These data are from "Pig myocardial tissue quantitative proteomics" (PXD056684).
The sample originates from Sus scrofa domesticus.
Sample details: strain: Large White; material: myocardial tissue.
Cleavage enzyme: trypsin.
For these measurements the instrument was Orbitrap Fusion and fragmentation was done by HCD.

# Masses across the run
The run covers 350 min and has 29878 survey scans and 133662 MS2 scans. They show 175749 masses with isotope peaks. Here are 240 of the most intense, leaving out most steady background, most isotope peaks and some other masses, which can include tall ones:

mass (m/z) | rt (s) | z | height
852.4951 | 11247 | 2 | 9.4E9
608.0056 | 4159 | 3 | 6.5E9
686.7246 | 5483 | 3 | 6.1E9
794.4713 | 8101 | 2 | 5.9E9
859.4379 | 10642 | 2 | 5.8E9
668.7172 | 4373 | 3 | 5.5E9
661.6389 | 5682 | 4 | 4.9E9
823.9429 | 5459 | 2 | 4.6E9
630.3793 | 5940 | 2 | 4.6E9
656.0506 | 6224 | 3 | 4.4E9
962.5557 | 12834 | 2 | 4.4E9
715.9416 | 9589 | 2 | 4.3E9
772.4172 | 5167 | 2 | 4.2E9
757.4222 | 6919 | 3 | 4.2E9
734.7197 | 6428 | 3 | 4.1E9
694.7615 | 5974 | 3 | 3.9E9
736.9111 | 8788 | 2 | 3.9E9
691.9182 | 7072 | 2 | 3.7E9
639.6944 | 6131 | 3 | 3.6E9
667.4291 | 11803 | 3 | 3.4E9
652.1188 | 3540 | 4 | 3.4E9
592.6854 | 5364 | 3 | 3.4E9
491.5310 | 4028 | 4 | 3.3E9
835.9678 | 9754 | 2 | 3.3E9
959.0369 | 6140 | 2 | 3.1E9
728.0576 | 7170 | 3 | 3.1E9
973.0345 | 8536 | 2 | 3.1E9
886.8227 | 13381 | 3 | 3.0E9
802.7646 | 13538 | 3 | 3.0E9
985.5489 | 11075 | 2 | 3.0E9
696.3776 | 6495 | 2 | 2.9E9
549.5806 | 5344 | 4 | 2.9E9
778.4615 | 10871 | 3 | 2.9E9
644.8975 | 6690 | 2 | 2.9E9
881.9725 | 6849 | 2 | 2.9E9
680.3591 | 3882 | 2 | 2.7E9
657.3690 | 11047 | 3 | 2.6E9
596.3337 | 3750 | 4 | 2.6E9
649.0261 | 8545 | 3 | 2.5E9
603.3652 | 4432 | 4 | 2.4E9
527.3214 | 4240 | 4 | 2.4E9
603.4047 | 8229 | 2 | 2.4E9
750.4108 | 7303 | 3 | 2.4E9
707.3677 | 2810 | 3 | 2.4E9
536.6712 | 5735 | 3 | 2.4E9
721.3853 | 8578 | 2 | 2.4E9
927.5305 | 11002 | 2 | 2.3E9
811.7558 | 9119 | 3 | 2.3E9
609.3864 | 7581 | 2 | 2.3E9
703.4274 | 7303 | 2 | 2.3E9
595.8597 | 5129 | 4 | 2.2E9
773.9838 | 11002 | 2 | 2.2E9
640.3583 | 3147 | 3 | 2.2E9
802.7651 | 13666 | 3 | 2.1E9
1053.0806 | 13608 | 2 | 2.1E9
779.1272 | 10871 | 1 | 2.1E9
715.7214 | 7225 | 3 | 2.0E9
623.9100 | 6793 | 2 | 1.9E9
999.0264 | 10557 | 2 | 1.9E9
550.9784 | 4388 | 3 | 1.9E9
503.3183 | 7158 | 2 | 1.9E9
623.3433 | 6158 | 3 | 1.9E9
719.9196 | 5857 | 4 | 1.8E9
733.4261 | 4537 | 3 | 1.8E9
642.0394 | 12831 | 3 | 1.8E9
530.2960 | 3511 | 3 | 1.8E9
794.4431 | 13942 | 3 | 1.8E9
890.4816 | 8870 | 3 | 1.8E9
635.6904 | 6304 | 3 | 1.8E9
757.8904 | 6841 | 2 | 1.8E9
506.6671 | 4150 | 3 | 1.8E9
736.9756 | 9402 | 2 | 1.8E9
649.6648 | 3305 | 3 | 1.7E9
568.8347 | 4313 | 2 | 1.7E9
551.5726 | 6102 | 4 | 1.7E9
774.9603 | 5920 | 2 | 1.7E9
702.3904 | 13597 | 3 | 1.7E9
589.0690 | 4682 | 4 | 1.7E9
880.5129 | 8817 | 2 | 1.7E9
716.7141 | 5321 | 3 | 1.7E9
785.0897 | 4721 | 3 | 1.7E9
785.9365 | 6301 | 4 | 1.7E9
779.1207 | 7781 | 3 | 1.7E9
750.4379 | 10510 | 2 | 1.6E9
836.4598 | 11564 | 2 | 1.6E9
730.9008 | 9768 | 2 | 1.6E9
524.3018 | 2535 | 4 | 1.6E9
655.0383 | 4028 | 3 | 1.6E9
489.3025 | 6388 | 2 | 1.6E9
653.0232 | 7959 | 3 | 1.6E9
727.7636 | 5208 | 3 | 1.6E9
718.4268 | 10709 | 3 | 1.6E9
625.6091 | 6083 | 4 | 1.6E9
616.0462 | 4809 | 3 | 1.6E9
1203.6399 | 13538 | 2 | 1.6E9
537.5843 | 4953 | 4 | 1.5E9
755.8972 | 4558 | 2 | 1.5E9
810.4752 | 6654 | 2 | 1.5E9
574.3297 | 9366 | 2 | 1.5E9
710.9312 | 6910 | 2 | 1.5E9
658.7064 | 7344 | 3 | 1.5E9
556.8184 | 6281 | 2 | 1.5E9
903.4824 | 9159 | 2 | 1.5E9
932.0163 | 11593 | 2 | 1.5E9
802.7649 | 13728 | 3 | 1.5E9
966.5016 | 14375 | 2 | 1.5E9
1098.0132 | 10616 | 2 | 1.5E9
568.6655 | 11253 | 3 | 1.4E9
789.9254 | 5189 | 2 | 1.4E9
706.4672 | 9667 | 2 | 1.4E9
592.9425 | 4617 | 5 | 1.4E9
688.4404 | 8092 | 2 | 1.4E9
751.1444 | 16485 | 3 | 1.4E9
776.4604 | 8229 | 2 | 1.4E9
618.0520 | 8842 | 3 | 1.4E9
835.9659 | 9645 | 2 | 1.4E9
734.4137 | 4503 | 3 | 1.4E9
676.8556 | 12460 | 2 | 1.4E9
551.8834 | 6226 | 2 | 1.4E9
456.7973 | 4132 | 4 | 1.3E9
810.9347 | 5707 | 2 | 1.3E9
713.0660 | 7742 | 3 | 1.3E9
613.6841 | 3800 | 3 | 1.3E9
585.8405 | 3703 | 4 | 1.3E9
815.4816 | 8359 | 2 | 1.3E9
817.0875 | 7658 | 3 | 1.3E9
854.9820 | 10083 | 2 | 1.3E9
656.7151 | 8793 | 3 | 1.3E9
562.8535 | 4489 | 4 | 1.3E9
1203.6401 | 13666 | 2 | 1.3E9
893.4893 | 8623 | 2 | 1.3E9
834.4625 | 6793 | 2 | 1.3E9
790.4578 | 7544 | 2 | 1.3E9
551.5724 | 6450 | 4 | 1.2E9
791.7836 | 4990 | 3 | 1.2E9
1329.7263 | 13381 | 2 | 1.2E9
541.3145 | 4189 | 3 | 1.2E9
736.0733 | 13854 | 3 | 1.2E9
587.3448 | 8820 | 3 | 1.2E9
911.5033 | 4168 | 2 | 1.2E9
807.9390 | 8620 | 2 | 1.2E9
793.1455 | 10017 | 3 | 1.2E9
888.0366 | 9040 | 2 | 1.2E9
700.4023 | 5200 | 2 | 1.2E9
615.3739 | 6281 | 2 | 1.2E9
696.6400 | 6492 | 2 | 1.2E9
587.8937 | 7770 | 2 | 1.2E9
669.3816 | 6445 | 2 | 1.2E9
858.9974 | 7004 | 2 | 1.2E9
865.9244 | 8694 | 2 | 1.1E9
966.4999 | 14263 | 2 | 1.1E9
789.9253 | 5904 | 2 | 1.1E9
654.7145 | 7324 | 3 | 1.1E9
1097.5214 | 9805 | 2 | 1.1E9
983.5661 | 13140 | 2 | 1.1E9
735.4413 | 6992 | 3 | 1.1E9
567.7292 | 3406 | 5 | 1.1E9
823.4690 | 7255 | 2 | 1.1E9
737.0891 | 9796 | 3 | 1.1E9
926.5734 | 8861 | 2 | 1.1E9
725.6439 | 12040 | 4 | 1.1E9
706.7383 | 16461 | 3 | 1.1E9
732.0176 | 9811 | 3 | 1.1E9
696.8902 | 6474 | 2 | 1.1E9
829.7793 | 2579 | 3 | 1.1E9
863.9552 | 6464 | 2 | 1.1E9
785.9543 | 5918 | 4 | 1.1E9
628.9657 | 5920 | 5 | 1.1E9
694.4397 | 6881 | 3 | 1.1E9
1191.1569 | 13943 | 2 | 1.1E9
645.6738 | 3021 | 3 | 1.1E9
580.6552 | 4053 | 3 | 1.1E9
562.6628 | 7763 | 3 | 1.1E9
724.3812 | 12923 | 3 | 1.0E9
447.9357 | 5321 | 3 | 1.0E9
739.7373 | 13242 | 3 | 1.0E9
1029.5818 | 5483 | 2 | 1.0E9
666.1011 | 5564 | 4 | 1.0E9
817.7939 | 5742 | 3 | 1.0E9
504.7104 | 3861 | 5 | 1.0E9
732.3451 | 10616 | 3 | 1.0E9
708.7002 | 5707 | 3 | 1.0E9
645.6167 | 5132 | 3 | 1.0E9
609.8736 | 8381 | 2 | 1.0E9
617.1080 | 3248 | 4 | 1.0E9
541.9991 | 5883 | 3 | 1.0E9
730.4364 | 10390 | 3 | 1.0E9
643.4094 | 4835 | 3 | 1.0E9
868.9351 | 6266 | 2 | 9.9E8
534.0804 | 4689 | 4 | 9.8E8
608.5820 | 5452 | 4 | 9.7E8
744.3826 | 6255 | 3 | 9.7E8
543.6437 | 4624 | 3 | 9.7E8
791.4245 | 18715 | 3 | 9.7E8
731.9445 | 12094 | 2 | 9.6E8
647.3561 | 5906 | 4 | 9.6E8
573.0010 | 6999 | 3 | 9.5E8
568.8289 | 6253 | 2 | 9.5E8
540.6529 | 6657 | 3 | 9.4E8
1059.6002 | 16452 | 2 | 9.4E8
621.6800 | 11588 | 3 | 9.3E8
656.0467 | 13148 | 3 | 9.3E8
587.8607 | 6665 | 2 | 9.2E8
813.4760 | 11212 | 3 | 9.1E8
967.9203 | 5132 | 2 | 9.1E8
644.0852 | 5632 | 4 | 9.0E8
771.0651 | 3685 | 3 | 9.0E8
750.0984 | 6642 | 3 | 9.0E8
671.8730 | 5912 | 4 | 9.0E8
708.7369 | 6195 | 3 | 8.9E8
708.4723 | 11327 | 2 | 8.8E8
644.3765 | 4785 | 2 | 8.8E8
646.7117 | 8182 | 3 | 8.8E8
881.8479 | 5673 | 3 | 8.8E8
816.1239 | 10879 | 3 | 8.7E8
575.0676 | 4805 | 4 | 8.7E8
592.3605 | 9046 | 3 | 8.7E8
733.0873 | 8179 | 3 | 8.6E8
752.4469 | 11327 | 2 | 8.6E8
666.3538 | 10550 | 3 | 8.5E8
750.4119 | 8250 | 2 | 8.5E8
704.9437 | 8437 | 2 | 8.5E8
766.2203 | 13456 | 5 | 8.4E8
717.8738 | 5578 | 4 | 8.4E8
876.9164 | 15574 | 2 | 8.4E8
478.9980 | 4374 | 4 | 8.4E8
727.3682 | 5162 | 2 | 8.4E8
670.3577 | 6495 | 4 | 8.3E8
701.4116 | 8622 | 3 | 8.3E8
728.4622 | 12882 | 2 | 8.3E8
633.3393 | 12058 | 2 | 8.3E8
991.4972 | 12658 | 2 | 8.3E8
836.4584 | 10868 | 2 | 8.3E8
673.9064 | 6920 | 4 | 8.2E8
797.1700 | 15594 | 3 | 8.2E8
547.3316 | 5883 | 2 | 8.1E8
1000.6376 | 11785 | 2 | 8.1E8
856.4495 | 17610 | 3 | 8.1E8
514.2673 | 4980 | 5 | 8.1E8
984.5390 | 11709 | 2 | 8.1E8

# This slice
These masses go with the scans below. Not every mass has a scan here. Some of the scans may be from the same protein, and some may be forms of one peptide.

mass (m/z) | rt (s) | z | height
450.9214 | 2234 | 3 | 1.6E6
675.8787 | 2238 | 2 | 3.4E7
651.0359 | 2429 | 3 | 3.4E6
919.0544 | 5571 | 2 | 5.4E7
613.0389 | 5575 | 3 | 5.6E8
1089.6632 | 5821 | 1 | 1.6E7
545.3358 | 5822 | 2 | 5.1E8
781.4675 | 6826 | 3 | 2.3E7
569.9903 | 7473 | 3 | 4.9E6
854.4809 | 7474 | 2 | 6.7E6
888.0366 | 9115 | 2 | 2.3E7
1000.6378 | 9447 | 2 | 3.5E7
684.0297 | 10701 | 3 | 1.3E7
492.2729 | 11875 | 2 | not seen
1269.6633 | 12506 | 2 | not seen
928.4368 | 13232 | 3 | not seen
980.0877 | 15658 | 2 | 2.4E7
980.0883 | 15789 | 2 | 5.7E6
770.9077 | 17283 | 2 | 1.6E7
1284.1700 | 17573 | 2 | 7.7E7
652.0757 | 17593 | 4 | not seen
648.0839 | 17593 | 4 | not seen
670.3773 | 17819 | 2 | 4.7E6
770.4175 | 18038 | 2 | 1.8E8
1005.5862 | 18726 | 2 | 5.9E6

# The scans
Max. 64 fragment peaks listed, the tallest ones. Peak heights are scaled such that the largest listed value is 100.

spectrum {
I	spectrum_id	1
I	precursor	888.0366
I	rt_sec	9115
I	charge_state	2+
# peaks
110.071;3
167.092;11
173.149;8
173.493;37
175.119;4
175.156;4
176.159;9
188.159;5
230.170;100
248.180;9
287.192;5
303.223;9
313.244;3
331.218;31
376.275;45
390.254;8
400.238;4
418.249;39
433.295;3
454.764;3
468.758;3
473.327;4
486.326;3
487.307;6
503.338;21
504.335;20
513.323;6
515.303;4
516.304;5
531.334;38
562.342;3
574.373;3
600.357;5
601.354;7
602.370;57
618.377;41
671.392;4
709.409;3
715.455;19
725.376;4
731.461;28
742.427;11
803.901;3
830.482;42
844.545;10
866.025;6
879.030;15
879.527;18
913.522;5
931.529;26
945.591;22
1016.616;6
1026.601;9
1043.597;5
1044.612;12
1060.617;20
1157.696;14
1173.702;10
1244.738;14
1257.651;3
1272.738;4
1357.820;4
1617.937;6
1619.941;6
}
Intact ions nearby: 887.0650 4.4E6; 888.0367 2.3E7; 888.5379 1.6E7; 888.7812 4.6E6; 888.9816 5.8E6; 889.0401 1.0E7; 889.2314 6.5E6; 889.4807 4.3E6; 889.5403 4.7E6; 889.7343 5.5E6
Possible peptides:
- [TMT6plex]-TSIAIDTIINQK[TMT6plex] (secure, 99%)
Protein: ATP synthase F(1) complex subunit alpha, mitochondrial (ATP5F1A, P80021)
Assigned peaks: y1 +K[TMT6plex] 376.275, y2 +Q 504.335, y3 +N 618.377, y4 +I 731.461, y5 +I 844.545, y6 +T 945.591, y7 +D 1060.617, y8 +I 1173.702, y9 +A 1244.738, y10 +I 1357.820, b1 +[TMT6plex]-T 331.218, b2 +S 418.249, b3 +I 531.334, b4 +A 602.370, b5 +I 715.455, b6 +D 830.482, b7 +T 931.529, b8 +I 1044.612, b9 +I 1157.696, y2-H2O 486.326, y2-NH3 487.307, y3-NH3 601.354, y7-NH3 1043.597, b2-H2O 400.238, b3-H2O 513.323, b7-H2O 913.522, b8-H2O 1026.601, a1 303.223, a2 390.254, a3 503.338, a4 574.373, a8 1016.616, p-H2O²⁺ 879.030, p-NH3²⁺ 879.527, intact tag 230.170

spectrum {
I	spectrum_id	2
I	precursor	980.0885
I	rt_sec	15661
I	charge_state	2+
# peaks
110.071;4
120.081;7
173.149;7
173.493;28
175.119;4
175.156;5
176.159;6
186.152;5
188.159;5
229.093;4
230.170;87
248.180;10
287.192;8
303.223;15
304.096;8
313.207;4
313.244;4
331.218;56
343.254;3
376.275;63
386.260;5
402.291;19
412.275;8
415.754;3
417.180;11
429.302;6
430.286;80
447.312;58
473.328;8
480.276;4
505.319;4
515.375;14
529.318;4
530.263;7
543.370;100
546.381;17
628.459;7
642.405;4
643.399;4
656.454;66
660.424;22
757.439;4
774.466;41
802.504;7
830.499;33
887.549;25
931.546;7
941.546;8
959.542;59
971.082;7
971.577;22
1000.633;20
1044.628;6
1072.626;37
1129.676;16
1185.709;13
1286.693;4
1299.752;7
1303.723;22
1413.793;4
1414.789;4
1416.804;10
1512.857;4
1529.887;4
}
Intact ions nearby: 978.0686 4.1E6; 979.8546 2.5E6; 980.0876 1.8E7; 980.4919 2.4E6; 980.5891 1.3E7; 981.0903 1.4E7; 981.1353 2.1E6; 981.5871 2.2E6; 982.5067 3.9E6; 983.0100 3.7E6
Possible peptides:
- [TMT6plex]-TSIAIDT[Formyl]IINQK[TMT6plex]R (probable, 85%)
Protein: ATP synthase F(1) complex subunit alpha, mitochondrial (ATP5F1A, P80021)
Assigned peaks: y1 +R 175.119, y3 +QK[TMT6plex] 660.424, y4 +N 774.466, y5 +I 887.549, y6 +I 1000.633, y7 +T[Formyl] 1129.676, b1 +[TMT6plex]-T 331.218, b7 959.542, b8 +I 1072.626, b9 +I 1185.709, b10 +N 1299.752, y3-NH3 643.399, y4-NH3 757.439, a1 303.223, p-H2O²⁺ 971.082, p-NH3²⁺ 971.577, intact tag 230.170

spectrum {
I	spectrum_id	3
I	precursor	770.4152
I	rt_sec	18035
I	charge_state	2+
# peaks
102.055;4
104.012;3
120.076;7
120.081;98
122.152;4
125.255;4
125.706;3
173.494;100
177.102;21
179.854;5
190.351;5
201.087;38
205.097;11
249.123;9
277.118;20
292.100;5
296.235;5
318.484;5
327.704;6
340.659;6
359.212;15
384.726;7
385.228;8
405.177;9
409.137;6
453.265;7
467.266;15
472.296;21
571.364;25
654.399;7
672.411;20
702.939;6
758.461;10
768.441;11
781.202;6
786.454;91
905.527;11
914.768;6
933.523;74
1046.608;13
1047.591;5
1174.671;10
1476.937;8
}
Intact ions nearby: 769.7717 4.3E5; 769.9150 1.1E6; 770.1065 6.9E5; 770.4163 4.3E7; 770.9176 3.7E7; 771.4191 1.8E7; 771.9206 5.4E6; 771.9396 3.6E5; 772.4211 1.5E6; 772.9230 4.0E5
Possible peptides:
- [TMT6plex]-EIVTNFLAGFEA (secure, 99%)
Protein: ATP synthase F(1) complex subunit alpha, mitochondrial (ATP5F1A, P80021)
Assigned peaks: b1 +[TMT6plex]-E 359.212, b2 +I 472.296, b3 +V 571.364, b4 +T 672.411, b5 +N 786.454, b6 +F 933.523, b7 +L 1046.608, b9 +AG 1174.671, y2-H2O 201.087, y4-H2O 405.177, b4-H2O 654.399, b5-H2O 768.441, a5 758.461, a6 905.527, internal-GF-CO 177.102, internal-GF 205.097, internal-FE-CO 249.123, internal-FE 277.118, Imm-E 102.055, Imm-F 120.081

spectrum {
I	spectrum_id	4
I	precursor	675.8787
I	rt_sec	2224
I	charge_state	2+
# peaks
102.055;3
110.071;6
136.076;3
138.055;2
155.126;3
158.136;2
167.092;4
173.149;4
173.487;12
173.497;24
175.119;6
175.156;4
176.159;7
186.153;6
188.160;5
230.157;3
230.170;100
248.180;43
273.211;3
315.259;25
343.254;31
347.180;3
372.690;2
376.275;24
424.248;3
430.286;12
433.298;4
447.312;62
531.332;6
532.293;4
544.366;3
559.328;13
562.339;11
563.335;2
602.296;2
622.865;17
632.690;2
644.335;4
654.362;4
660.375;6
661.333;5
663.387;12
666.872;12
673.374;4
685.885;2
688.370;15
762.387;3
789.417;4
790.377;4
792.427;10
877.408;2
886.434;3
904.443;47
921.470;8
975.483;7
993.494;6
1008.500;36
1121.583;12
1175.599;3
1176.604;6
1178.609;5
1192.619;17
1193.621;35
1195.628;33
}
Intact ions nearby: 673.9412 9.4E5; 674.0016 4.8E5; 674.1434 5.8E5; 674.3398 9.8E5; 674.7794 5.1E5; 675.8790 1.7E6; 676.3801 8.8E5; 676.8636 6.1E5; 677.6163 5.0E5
Possible peptides:
- [TMT6plex]-ISEETDAK[TMT6plex] (secure, 99%)
Protein: ATP synthase F(1) complex subunit alpha, mitochondrial (ATP5F1A, P80021)
Assigned peaks: y1 +K[TMT6plex] 376.275, y2 +A 447.312, y3 +D 562.339, y4 +T 663.387, y5 +E 792.427, y6 +E 921.470, y7 +S 1008.500, b1 +[TMT6plex]-I 343.254, b2 +S 430.286, b3 +E 559.328, b4 +E 688.370, b5 +T 789.417, b6 +D 904.443, b7 +A 975.483, b6-H2O 886.434, a1 315.259, a3 531.332, a4 660.375, p-H2O²⁺ 666.872, Imm-E 102.055, intact tag 230.170

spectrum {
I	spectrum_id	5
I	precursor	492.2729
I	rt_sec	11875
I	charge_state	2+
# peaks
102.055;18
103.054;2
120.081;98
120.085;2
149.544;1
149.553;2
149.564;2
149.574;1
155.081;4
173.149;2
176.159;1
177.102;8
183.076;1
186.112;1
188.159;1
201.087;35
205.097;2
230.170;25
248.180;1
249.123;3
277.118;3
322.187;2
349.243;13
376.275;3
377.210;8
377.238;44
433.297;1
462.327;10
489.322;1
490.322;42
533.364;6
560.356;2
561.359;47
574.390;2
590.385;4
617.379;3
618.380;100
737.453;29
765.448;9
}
Compared with scan 3, the neutral mass is about 556.28 Da lighter. Moved by the same mass: that scan's b6 to 377.238 (b1 here), b7 to 490.322 (b2 here), b9 to 618.380 (b4 here).
Possible peptides:
- [TMT6plex]-FLAGFEA (probable, 85%)
Protein: ATP synthase F(1) complex subunit alpha, mitochondrial (ATP5F1A, P80021)
Assigned peaks: b1 +[TMT6plex]-F 377.238, b2 +L 490.322, b3 +A 561.359, b4 +G 618.380, b5 +F 765.448, y2-H2O 201.087, a1 349.243, a2 462.327, a3 533.364, a4 590.385, a5 737.453, internal-GF-CO 177.102, internal-GF 205.097, internal-FE-CO 249.123, internal-FE 277.118, Imm-E 102.055, Imm-F 120.081, intact tag 230.170

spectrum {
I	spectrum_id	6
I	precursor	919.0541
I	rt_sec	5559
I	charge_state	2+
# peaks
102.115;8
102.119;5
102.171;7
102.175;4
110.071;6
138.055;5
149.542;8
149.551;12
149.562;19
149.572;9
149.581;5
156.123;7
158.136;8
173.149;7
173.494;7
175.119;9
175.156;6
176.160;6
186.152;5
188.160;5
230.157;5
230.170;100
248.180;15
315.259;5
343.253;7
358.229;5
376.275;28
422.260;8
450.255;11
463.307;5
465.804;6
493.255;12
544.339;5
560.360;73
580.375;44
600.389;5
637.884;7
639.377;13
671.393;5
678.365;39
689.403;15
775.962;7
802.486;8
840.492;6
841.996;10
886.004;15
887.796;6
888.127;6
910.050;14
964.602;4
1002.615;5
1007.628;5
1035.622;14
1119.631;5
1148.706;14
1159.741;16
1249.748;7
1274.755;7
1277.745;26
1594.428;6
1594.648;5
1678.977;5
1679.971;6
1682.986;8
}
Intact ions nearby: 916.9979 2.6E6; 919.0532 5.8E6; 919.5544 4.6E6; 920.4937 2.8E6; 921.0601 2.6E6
Possible peptides:
- [TMT6plex]-GYLDK[TMT6plex]LEPSK[TMT6plex] (secure, 99%)
Protein: ATP synthase F(1) complex subunit alpha, mitochondrial (ATP5F1A, P80021)
Assigned peaks: y1 +K[TMT6plex] 376.275, y2 +S 463.307, y3 +P 560.360, y4 +E 689.403, y5 +L 802.486, y6 +K[TMT6plex] 1159.741, y6²⁺ 580.375, y7²⁺ +D 637.884, y9²⁺ +YL 775.962, b2 +[TMT6plex]-GY 450.255, b4 +LD 678.365, b5 +K[TMT6plex] 1035.622, b6 +L 1148.706, b7 +E 1277.745, b7²⁺ 639.377, y4-H2O 671.393, a2 422.260, a5 1007.628, a7 1249.748, p-H2O²⁺ 910.050, internal-K[TMT6plex]LE 600.389, intact tag 230.170

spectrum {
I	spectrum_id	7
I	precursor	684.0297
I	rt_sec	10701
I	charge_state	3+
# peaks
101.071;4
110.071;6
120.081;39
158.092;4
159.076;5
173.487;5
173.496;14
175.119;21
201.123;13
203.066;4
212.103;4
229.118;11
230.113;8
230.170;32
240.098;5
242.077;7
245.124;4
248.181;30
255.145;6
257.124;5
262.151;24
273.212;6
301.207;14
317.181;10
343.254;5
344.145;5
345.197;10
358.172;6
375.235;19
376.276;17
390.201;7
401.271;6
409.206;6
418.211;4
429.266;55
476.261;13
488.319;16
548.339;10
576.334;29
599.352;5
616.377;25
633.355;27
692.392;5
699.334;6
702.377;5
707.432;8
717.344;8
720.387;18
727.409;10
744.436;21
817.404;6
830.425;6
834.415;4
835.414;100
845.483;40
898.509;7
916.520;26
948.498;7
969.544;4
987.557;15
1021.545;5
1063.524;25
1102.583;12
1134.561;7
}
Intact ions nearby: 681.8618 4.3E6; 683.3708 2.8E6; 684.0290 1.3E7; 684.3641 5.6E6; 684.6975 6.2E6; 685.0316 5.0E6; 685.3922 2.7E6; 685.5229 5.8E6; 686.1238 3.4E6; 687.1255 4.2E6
Possible peptides:
- [TMT6plex]-AQFGSDLDAATQQLLSR (secure, 99%)
Protein: ATP synthase F(1) complex subunit alpha, mitochondrial (ATP5F1A, P80021)
Assigned peaks: y1 +R 175.119, y2 +S 262.151, y3 +L 375.235, y4 +L 488.319, y5 +Q 616.377, y6 +Q 744.436, y7 +T 845.483, y8 +A 916.520, y9 +A 987.557, y10 +D 1102.583, b1 +[TMT6plex]-A 301.207, b2 +Q 429.266, b3 +F 576.334, b4 +G 633.355, b5 +S 720.387, b6 +D 835.414, b7 +L 948.498, b8 +D 1063.524, b9 +A 1134.561, y1-NH3 158.092, y2-NH3 245.124, y5-NH3 599.352, y6-NH3 727.409, y8-H2O 898.509, y9-H2O 969.544, b5-H2O 702.377, b6-H2O 817.404, a1 273.212, a2 401.271, a3 548.339, a5 692.392, internal-LS 201.123, internal-SD 203.066, internal-TQ-H2O 212.103, internal-DL 229.118, internal-TQ 230.113, internal-QQ 257.124, internal-DLD 344.145, internal-TQQ 358.172, Imm-Q 101.071, Imm-F 120.081, intact tag 230.170

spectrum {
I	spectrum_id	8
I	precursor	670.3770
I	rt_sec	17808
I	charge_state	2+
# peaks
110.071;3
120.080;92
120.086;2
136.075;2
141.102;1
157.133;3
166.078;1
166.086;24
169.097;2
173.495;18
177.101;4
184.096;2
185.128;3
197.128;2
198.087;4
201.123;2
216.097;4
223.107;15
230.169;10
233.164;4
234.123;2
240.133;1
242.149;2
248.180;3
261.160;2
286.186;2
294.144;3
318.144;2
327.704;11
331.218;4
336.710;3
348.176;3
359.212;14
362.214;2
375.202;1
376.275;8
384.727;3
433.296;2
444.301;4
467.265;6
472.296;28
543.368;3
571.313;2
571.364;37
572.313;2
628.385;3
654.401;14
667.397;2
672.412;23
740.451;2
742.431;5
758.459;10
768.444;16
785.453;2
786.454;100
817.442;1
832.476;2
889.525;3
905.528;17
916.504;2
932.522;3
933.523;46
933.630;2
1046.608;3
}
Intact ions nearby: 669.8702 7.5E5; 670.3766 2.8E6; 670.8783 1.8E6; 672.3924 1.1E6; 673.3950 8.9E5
Compared with scan 3, the neutral mass is about 200.08 Da lighter. Recurring here: scan 3's b1, b2, b3, b4, b5, b6 and b7.
Possible peptides:
- [TMT6plex]-EIVTNFLAGF (secure, 99%)
Protein: ATP synthase F(1) complex subunit alpha, mitochondrial (ATP5F1A, P80021)
Assigned peaks: y1 +F 166.086, y2 +G 223.107, y3 +A 294.144, b1 +[TMT6plex]-E 359.212, b2 +I 472.296, b3 +V 571.364, b4 +T 672.412, b5 +N 786.454, b6 +F 933.523, b7 +L 1046.608, b4-H2O 654.401, b5-H2O 768.444, b6-NH3 916.504, a1 331.218, a2 444.301, a3 543.368, a5 758.459, a6 905.528, internal-LA-CO 157.133, internal-LA 185.128, internal-TN-H2O 198.087, internal-VT 201.123, internal-TN 216.097, internal-FL-CO 233.164, internal-LAG 242.149, internal-FL 261.160, internal-NFL 375.202, Imm-F 120.080, intact tag 230.169

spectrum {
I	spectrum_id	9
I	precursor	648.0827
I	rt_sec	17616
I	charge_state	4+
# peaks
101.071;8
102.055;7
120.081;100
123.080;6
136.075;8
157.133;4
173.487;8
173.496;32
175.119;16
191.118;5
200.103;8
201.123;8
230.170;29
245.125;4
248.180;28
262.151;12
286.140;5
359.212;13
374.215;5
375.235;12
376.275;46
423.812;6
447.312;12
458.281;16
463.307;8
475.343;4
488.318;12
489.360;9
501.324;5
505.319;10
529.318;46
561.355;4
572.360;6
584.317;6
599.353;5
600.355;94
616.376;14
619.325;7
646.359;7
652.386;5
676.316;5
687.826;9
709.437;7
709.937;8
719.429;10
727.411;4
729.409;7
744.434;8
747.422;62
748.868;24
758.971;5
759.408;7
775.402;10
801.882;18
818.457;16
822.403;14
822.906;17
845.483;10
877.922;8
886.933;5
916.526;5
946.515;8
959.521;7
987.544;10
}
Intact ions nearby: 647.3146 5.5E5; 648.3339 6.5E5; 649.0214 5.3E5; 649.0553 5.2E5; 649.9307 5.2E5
Relative to scan 7, this peptide measures about 539.23 Da heavier. Shared peaks include scan 7's y1, y2, y3, y4, y5, y6, y7 and y8.
Possible peptides:
- [TMT6plex]-EVAAFAQFGSDLDAATQQLLSR with a sodium ion in place of a proton (+21.982 Da) (unlocalised) (probable, 90%)
Protein: ATP synthase F(1) complex subunit alpha, mitochondrial (ATP5F1A, P80021)
Assigned peaks: y1 +R 175.119, y2 +S 262.151, y3 +L 375.235, y4 +L 488.318, y5 +Q 616.376, y6 +Q 744.434, y7 +T 845.483, y8 +A 916.526, y11²⁺ +LD[Cation:Na]A 619.325, y14²⁺ +GSD 748.868, y15²⁺ +F 822.403, b1 +[TMT6plex]-E 359.212, b2 +V 458.281, b3 +A 529.318, b4 +A 600.355, b5 +F 747.422, b6 +A 818.457, b7 +Q 946.515, y2-NH3 245.125, y5-NH3 599.353, y6-NH3 727.411, y16-NH3²⁺ 877.922, b5-H2O 729.409, a3 501.324, a4 572.360, a5 719.429, internal-AQ 200.103, internal-LS 201.123, Imm-Q 101.071, Imm-E 102.055, Imm-F 120.081, intact tag 230.170, y15²⁺ isotope 822.906

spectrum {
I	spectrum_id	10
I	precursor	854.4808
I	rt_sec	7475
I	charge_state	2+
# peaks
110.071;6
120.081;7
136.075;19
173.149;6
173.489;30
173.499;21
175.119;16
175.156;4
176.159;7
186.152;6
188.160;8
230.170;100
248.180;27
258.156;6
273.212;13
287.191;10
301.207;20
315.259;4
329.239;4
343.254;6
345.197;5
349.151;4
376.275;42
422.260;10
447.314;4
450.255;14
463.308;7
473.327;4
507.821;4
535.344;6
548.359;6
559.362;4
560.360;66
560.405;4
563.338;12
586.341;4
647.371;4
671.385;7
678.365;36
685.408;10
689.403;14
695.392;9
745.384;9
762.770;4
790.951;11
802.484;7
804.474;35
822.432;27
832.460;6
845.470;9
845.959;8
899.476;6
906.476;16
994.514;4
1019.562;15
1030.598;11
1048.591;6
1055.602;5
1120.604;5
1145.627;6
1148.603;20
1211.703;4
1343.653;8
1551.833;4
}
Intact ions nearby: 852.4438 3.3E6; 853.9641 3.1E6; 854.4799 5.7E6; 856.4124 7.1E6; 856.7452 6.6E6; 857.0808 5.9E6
Relative to scan 6, the neutral mass is about 129.15 Da lighter. Shared peaks include that scan's b2, b4, y1, y2, y3, y4 and y5. Moved by the same mass: scan 6's b5 to 906.476, b6 to 1019.562, b7 to 1148.603, y6 to 1030.598.
Possible peptides:
- [TMT6plex]-GYLDK[Succinyl]LEPSK[TMT6plex] (probable, 90%)
Protein: ATP synthase F(1) complex subunit alpha, mitochondrial (ATP5F1A, P80021)
Assigned peaks: y1 +K[TMT6plex] 376.275, y2 +S 463.308, y3 +P 560.360, y4 +E 689.403, y5 +L 802.484, y6 +K[Succinyl] 1030.598, y7 +D 1145.627, b1 +[TMT6plex]-G 287.191, b2 +Y 450.255, b3 +L 563.338, b4 +D 678.365, b5 +K[Succinyl] 906.476, b6 +L 1019.562, b7 +E 1148.603, y4-H2O 671.385, a2 422.260, a3 535.344, a7 1120.604, p-H2O²⁺ 845.470, Imm-Y 136.075, intact tag 230.170

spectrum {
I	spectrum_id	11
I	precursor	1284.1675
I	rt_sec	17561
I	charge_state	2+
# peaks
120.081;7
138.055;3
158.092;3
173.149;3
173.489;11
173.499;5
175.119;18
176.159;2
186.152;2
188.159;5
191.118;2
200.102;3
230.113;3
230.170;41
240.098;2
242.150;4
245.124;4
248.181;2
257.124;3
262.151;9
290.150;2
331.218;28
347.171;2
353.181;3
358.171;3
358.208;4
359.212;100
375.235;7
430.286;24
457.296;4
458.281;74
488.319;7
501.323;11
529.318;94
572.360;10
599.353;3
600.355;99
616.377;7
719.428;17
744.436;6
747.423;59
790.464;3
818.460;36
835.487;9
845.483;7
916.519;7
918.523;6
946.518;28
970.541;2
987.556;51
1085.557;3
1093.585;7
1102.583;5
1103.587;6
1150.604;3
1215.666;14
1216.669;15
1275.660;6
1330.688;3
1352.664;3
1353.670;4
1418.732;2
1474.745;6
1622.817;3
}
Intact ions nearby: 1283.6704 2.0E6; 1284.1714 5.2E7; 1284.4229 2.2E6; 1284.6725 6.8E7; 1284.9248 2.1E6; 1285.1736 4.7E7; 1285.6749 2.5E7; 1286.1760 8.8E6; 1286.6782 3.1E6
Relative to scan 9, the neutral mass is about 21.98 Da lighter. Recurring here: scan 9's y1, y2, y3, y4, y5, y6, y7 and y8.
Possible peptides:
- [TMT6plex]-EVAAFAQFGSDLDAATQQLLSR (secure, 99%)
Protein: ATP synthase F(1) complex subunit alpha, mitochondrial (ATP5F1A, P80021)
Assigned peaks: y1 +R 175.119, y2 +S 262.151, y3 +L 375.235, y4 +L 488.319, y5 +Q 616.377, y6 +Q 744.436, y7 +T 845.483, y8 +A 916.519, y9 +A 987.556, y10 +D 1102.583, y11 +L 1215.666, y12 +D 1330.688, y14 +GS 1474.745, b1 +[TMT6plex]-E 359.212, b2 +V 458.281, b3 +A 529.318, b4 +A 600.355, b5 +F 747.423, b6 +A 818.460, b7 +Q 946.518, b8 +F 1093.585, b9 +G 1150.604, b11 +SD 1352.664, y1-NH3 158.092, y2-NH3 245.124, y3-NH3 358.208, y5-NH3 599.353, y10-NH3 1085.557, a1 331.218, a2 430.286, a3 501.323, a4 572.360, a5 719.428, a6 790.464, a7 918.523, p-NH3²⁺ 1275.660, internal-AQ 200.102, internal-TQ 230.113, internal-QL 242.150, internal-QQ 257.124, internal-AAF 290.150, internal-FAQ 347.171, internal-TQQ 358.171, Imm-F 120.081, intact tag 230.170, y10 isotope 1103.587, y11 isotope 1216.669, b11 isotope 1353.670

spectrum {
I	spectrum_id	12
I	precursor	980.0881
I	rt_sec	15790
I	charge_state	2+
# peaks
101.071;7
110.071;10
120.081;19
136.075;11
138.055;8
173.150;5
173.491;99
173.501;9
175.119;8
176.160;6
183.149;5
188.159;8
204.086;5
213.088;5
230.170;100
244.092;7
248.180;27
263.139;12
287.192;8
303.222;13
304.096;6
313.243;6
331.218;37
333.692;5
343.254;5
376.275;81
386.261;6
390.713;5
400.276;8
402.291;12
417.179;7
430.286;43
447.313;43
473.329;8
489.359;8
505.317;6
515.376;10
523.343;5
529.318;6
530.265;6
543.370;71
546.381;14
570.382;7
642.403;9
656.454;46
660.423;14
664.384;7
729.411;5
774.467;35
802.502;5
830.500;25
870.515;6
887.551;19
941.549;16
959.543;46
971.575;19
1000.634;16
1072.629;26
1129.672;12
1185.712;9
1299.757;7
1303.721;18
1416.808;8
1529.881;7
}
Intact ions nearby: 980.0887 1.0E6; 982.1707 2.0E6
The same precursor as scan 2, but 2 min later. The peaks in common include scan 2's b9, b10, y1, y3, y4, y5, y6 and y7.
Possible peptides:
- [TMT6plex]-TSIAIDT[Formyl]IINQK[TMT6plex]R (favoured, 80%)
- [TMT6plex]-TS[Formyl]IAIDTIINQK[TMT6plex]R (outside chance, 5%)
Protein: ATP synthase F(1) complex subunit alpha, mitochondrial (ATP5F1A, P80021)
Assigned peaks (top candidate): y1 +R 175.119, y3 +QK[TMT6plex] 660.423, y4 +N 774.467, y5 +I 887.551, y6 +I 1000.634, y7 +T[Formyl] 1129.672, b1 +[TMT6plex]-T 331.218, b7 959.543, b8 +I 1072.629, b9 +I 1185.712, b10 +N 1299.757, a1 303.222, p-NH3²⁺ 971.575, Imm-Q 101.071, intact tag 230.170

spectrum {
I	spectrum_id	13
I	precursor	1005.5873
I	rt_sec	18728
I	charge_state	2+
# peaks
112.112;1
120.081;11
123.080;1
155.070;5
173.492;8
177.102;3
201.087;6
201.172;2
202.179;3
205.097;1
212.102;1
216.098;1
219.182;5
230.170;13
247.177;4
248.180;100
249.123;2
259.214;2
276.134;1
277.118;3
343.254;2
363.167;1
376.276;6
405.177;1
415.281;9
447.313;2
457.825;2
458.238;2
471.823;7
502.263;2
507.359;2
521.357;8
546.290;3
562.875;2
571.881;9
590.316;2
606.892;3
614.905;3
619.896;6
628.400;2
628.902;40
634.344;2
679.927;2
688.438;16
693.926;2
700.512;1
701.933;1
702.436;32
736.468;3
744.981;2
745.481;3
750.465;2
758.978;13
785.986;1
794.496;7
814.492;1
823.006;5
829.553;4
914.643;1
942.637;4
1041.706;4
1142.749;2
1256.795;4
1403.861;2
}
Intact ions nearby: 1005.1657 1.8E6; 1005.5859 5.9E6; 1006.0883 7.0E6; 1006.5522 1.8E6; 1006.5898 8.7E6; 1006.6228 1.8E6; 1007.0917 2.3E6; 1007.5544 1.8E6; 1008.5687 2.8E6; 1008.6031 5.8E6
Relative to scan 3, this peptide measures about 470.34 Da heavier. Shifted by that mass: that scan's b1 to 829.553 (b3 here), b2 to 942.637 (b4 here), b3 to 1041.706 (b5 here), b4 to 1142.749 (b6 here), b5 to 1256.795 (b7 here).
Possible peptides:
- [TMT6plex]-LK[TMT6plex]EIVTNFLAGFEA (secure, 99%)
Protein: ATP synthase F(1) complex subunit alpha, mitochondrial (ATP5F1A, P80021)
Assigned peaks: b1 +[TMT6plex]-L 343.254, b2 +K[TMT6plex] 700.512, b3 +E 829.553, b4 +I 942.637, b5 +V 1041.706, b6 +T 1142.749, b7 +N 1256.795, b7²⁺ 628.902, b8 +F 1403.861, b8²⁺ 702.436, b9²⁺ +L 758.978, b10²⁺ +A 794.496, b11²⁺ +G 823.006, y2-H2O 201.087, y4-H2O 405.177, b7-H2O²⁺ 619.896, b8-NH3²⁺ 693.926, b9-NH3²⁺ 750.465, b10-NH3²⁺ 785.986, b11-NH3²⁺ 814.492, a4 914.643, internal-AGF 276.134, internal-TNF 363.167, Imm-F 120.081, intact tag 230.170

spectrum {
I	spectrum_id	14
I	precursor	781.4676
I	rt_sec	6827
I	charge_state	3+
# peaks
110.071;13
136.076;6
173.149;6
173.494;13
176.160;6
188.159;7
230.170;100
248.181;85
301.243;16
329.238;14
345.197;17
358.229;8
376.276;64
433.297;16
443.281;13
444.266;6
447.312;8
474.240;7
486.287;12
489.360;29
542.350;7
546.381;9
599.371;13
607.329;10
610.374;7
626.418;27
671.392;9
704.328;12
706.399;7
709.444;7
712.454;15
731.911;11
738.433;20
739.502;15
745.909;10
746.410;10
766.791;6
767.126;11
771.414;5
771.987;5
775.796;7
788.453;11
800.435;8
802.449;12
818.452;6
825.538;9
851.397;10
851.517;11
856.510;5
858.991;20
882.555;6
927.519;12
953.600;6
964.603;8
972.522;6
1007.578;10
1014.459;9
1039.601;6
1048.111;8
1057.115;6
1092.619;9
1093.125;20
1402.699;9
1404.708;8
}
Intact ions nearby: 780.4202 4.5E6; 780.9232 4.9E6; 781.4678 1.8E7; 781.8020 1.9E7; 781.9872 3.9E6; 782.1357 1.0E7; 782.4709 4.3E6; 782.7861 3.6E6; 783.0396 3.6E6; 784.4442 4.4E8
Possible peptides:
- [TMT6plex]-QAVAYRQMSLLLRRPPGR selected as M+1 (uncertain, 45%)
Protein: ATP synthase F(1) complex subunit alpha, mitochondrial (ATP5F1A, P80021), if the peptide is right
Assigned peaks: y6 738.433, y7 +L 851.517, y8 +L 964.603, b1 +[TMT6plex]-Q 358.229, b4 +AVA 599.371, b11²⁺ 745.909, b12²⁺ +L 802.449, Imm-Y 136.076, b11²⁺ isotope 746.410

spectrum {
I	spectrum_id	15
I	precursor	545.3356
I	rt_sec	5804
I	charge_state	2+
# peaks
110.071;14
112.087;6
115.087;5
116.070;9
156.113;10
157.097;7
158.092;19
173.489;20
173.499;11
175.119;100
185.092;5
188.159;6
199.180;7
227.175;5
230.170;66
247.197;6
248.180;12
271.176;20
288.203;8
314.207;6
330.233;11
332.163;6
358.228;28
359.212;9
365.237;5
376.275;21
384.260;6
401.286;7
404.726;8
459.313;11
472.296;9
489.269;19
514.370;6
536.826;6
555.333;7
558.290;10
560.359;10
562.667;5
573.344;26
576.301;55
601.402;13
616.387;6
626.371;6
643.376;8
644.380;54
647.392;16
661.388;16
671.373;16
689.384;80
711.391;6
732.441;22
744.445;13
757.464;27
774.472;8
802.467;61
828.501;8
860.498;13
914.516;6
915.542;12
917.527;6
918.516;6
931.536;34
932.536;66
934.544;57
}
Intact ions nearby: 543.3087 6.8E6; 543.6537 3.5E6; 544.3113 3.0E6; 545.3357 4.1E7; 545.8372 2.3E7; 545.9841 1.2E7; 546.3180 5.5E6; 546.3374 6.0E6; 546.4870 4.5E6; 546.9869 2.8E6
Possible peptides:
- [TMT6plex]-QMSLLLR (secure, 99%)
Protein: ATP synthase F(1) complex subunit alpha, mitochondrial (ATP5F1A, P80021)
Assigned peaks: y1 +R 175.119, y2 +L 288.203, y3 +L 401.286, y4 +L 514.370, y5 +S 601.402, y6 +M 732.441, b1 +[TMT6plex]-Q 358.228, b2 +M 489.269, b3 +S 576.301, b4 +L 689.384, b5 +L 802.467, y1-NH3 158.092, y2-NH3 271.176, y3-NH3 384.260, b3-H2O 558.290, b4-H2O 671.373, a1 330.233, a4 661.388, a5 774.472, p-NH3²⁺ 536.826, internal-LL-CO 199.180, internal-LL 227.175, internal-SLL 314.207, internal-MSL 332.163, Imm-R-NH3 112.087, intact tag 230.170

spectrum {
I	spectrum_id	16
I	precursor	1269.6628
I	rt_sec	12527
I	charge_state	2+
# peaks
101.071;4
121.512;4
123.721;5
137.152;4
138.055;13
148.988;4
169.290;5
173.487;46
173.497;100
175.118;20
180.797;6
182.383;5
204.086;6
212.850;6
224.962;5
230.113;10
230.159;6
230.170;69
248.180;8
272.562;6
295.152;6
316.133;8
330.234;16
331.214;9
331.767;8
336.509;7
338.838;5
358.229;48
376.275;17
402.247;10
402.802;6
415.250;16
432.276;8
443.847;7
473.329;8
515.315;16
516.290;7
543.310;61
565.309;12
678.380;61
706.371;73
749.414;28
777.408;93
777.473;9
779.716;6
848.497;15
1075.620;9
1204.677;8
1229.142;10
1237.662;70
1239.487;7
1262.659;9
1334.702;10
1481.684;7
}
Possible peptides:
- [TMT6plex]-QGQYAPM[Oxidation]AIEEQVAVIYAGVR (secure, 99%)
Protein: ATP synthase F(1) complex subunit alpha, mitochondrial (ATP5F1A, P80021)
Assigned peaks: y1 +R 175.118, y3 +GV 331.214, y4 +A 402.247, y5 +Y 565.309, y8 +AVI 848.497, y10 +QV 1075.620, y11 +E 1204.677, b1 +[TMT6plex]-Q 358.229, b2 +G 415.250, b3 +Q 543.310, b4 +Y 706.371, b5 +A 777.408, a1 330.234, a3 515.315, a4 678.380, a5 749.414, p-CH4SO²⁺ 1237.662, internal-APM[Oxidation] 316.133, Imm-Q 101.071, intact tag 230.170

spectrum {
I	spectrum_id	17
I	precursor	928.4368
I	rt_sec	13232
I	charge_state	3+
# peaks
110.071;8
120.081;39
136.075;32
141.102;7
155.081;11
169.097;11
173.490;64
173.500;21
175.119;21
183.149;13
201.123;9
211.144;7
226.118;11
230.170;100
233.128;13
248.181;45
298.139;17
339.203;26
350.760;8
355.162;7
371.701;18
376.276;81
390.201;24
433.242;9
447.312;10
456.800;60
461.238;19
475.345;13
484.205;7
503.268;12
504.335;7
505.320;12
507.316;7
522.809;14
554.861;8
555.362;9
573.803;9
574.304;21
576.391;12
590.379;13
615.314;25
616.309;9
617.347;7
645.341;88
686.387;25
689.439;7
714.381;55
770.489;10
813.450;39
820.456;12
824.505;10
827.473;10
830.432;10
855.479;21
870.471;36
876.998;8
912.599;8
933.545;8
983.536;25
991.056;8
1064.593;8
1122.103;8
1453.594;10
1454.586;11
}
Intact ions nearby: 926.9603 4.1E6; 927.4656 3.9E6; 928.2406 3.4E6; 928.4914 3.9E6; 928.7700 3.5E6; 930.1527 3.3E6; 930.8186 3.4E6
Possible peptides:
- [TMT6plex]-ASDAAPLQYLAPYSGC[Carbamidomethyl]SMGEYFR (probable, 90%)
Protein: ATP synthase F(1) complex subunit alpha, mitochondrial (ATP5F1A, P80021)
Assigned peaks: y1 +R 175.119, y12 1453.594, b3 +[TMT6plex]-ASD 503.268, b4 +A 574.304, b5 +A 645.341, b7 +PL 855.479, b8 +Q 983.536, a5 617.347, internal-PLQ 339.203, internal-DAAP 355.162, internal-PLQYLA 686.387, Imm-F 120.081, Imm-Y 136.075, intact tag 230.170, y12 isotope 1454.586

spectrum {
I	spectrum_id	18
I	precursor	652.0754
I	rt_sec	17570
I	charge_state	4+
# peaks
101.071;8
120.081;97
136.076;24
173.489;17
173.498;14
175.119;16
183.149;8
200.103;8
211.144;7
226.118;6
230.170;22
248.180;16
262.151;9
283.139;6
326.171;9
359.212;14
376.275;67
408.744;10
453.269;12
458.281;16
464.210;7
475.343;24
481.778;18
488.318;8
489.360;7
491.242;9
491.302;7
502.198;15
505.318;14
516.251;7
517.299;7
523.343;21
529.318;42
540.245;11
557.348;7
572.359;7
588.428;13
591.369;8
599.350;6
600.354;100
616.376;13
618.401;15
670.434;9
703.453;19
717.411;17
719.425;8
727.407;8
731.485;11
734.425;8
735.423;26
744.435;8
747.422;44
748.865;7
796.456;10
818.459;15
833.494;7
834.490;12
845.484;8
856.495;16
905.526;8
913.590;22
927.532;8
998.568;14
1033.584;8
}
Compared with scan 11, the neutral mass is about 37.95 Da heavier. The peaks in common include that scan's b5, b6, y1, y2, y4, y5, y6 and y7.
Possible peptides:
- [TMT6plex]-EVAAFAQFGSDLDAATQQLLSR and a calcium ion in place of two protons (+37.947 Da), position not fixed by the fragments (probable, 90%)
Protein: ATP synthase F(1) complex subunit alpha, mitochondrial (ATP5F1A, P80021)
Assigned peaks: y1 +R 175.119, y2 +S 262.151, y4 +LL 488.318, y5 +Q 616.376, y6 +Q 744.435, y7 +T 845.484, b1 +[TMT6plex]-E 359.212, b2 +V 458.281, b3 +A 529.318, b4 +A 600.354, b5 +F 747.422, b6 +A 818.459, y5-NH3 599.350, y6-NH3 727.407, a4 572.359, a5 719.425, Imm-Q 101.071, Imm-F 120.081, intact tag 230.170

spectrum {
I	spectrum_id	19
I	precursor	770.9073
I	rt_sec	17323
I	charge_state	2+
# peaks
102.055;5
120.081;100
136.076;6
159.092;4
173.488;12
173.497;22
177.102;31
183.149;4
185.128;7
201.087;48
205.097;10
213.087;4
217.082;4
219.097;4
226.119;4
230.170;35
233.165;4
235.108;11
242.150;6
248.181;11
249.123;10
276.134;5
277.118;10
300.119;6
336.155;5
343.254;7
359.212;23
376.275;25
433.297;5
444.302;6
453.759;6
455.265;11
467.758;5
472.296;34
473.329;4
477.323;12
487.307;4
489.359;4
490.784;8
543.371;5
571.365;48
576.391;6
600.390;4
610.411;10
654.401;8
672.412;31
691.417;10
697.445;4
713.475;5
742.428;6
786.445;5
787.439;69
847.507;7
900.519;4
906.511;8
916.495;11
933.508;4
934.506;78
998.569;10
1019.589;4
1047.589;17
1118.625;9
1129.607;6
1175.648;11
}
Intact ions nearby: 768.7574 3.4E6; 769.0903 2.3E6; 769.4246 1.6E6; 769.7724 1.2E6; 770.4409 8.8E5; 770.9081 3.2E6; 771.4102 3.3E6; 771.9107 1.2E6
Against scan 3, this peptide measures about 0.98 Da heavier. The peaks in common include scan 3's b1, b2, b3 and b4. Moved by the same mass: that scan's b5 to 787.439, b6 to 934.506, b7 to 1047.589, b9 to 1175.648.
Possible peptides:
- [TMT6plex]-EIVTN[Deamidated]FLAGFEA (secure, 99%)
Protein: ATP synthase F(1) complex subunit alpha, mitochondrial (ATP5F1A, P80021)
Assigned peaks: y2 +EA 219.097, b1 +[TMT6plex]-E 359.212, b2 +I 472.296, b3 +V 571.365, b4 +T 672.412, b5 +N[Deamidated] 787.439, b6 +F 934.506, b7 +L 1047.589, b8 +A 1118.625, b9 +G 1175.648, y2-H2O 201.087, b4-H2O 654.401, b6-H2O 916.495, a2 444.302, a3 543.371, a6 906.511, a7 1019.589, internal-GF-CO 177.102, internal-LA 185.128, internal-GF 205.097, internal-TN[Deamidated] 217.082, internal-LAG 242.150, internal-FE-CO 249.123, internal-AGF 276.134, internal-FE 277.118, Imm-E 102.055, Imm-F 120.081, intact tag 230.170

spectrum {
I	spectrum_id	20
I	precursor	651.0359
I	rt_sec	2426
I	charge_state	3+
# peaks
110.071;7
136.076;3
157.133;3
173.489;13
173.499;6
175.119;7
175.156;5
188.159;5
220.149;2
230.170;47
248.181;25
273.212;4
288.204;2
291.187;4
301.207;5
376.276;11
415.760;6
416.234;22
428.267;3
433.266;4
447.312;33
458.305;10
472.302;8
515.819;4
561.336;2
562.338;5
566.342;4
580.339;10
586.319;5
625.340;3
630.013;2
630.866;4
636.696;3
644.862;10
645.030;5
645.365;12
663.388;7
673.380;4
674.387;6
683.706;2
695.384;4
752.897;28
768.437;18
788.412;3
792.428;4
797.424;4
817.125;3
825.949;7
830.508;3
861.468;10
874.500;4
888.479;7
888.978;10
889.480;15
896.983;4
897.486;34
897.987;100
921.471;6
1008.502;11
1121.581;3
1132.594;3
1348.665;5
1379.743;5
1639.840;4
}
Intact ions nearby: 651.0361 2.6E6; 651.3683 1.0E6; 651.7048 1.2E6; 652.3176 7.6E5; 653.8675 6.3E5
Compared with scan 4, this peptide measures about 600.34 Da heavier. Shared peaks include that scan's y1, y2, y3, y4, y5, y6 and y7.
Possible peptides:
- [TMT6plex]-ADGK[TMT6plex]ISEETDAK[TMT6plex] (secure, 99%)
Protein: ATP synthase F(1) complex subunit alpha, mitochondrial (ATP5F1A, P80021)
Assigned peaks: y1 +K[TMT6plex] 376.276, y2 +A 447.312, y3 +D 562.338, y4 +T 663.388, y5 +E 792.428, y6 +E 921.471, y7 +S 1008.502, y8 +I 1121.581, y10²⁺ +GK[TMT6plex] 768.437, y11²⁺ +D 825.949, b1 +[TMT6plex]-A 301.207, b2 +D 416.234, b4 +GK[TMT6plex] 830.508, b4²⁺ 415.760, b5²⁺ +I 472.302, b6²⁺ +S 515.819, b7²⁺ +E 580.339, b8²⁺ +E 644.862, b9²⁺ +T 695.384, b10²⁺ +D 752.897, b11²⁺ +A 788.412, a1 273.212, p-H2O³⁺ 645.030, p-NH3³⁺ 645.365, intact tag 230.170

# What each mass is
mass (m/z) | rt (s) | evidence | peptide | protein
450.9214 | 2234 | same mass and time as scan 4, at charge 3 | [TMT6plex]-ISEETDAK[TMT6plex] | ATP5F1A
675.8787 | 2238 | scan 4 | [TMT6plex]-ISEETDAK[TMT6plex] | ATP5F1A
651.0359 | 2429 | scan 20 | [TMT6plex]-ADGK[TMT6plex]ISEETDAK[TMT6plex] | ATP5F1A
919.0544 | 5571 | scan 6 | [TMT6plex]-GYLDK[TMT6plex]LEPSK[TMT6plex] | ATP5F1A
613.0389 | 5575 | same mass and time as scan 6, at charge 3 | [TMT6plex]-GYLDK[TMT6plex]LEPSK[TMT6plex] | ATP5F1A
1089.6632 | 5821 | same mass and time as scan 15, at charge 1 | [TMT6plex]-QMSLLLR | ATP5F1A
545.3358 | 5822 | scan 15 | [TMT6plex]-QMSLLLR | ATP5F1A
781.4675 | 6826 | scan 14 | [TMT6plex]-QAVAYRQMSLLLRRPPGR selected as M+1 (only a guess) | ATP5F1A, if the peptide is right
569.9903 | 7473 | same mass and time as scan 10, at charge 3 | [TMT6plex]-GYLDK[Succinyl]LEPSK[TMT6plex] | ATP5F1A
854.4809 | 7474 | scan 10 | [TMT6plex]-GYLDK[Succinyl]LEPSK[TMT6plex] | ATP5F1A
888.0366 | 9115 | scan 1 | [TMT6plex]-TSIAIDTIINQK[TMT6plex] | ATP5F1A
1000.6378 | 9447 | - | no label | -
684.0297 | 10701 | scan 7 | [TMT6plex]-AQFGSDLDAATQQLLSR | ATP5F1A
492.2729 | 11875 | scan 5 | [TMT6plex]-FLAGFEA | ATP5F1A
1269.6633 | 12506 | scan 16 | [TMT6plex]-QGQYAPM[Oxidation]AIEEQVAVIYAGVR | ATP5F1A
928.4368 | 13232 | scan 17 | [TMT6plex]-ASDAAPLQYLAPYSGC[Carbamidomethyl]SMGEYFR | ATP5F1A
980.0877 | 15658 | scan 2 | [TMT6plex]-TSIAIDT[Formyl]IINQK[TMT6plex]R | ATP5F1A
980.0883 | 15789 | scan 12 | [TMT6plex]-TSIAIDT[Formyl]IINQK[TMT6plex]R (site uncertain) | ATP5F1A
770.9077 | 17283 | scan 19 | [TMT6plex]-EIVTN[Deamidated]FLAGFEA | ATP5F1A
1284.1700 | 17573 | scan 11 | [TMT6plex]-EVAAFAQFGSDLDAATQQLLSR | ATP5F1A
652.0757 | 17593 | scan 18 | [TMT6plex]-EVAAFAQFGSDLDAATQQLLSR and a calcium ion in place of two protons (+37.947 Da), position not fixed by the fragments | ATP5F1A
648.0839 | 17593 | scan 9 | [TMT6plex]-EVAAFAQFGSDLDAATQQLLSR with a sodium ion in place of a proton (+21.982 Da); the site is not settled | ATP5F1A
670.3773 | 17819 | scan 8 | [TMT6plex]-EIVTNFLAGF | ATP5F1A
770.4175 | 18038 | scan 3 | [TMT6plex]-EIVTNFLAGFEA | ATP5F1A
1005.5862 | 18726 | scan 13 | [TMT6plex]-LK[TMT6plex]EIVTNFLAGFEA | ATP5F1A

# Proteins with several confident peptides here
- Scans 1, 2, 3, 4, 5, 6, 7, 8, 9, 10, 11, 12, 13, 15, 16, 17, 18, 19 and 20: 14 peptides of ATP synthase F(1) complex subunit alpha, mitochondrial (ATP5F1A, P80021). These scans cover residues 219-231, 279-301, 323-329, 442-463, 473-503 and 528-553 of its 553 residues. Scan 14 may belong here too.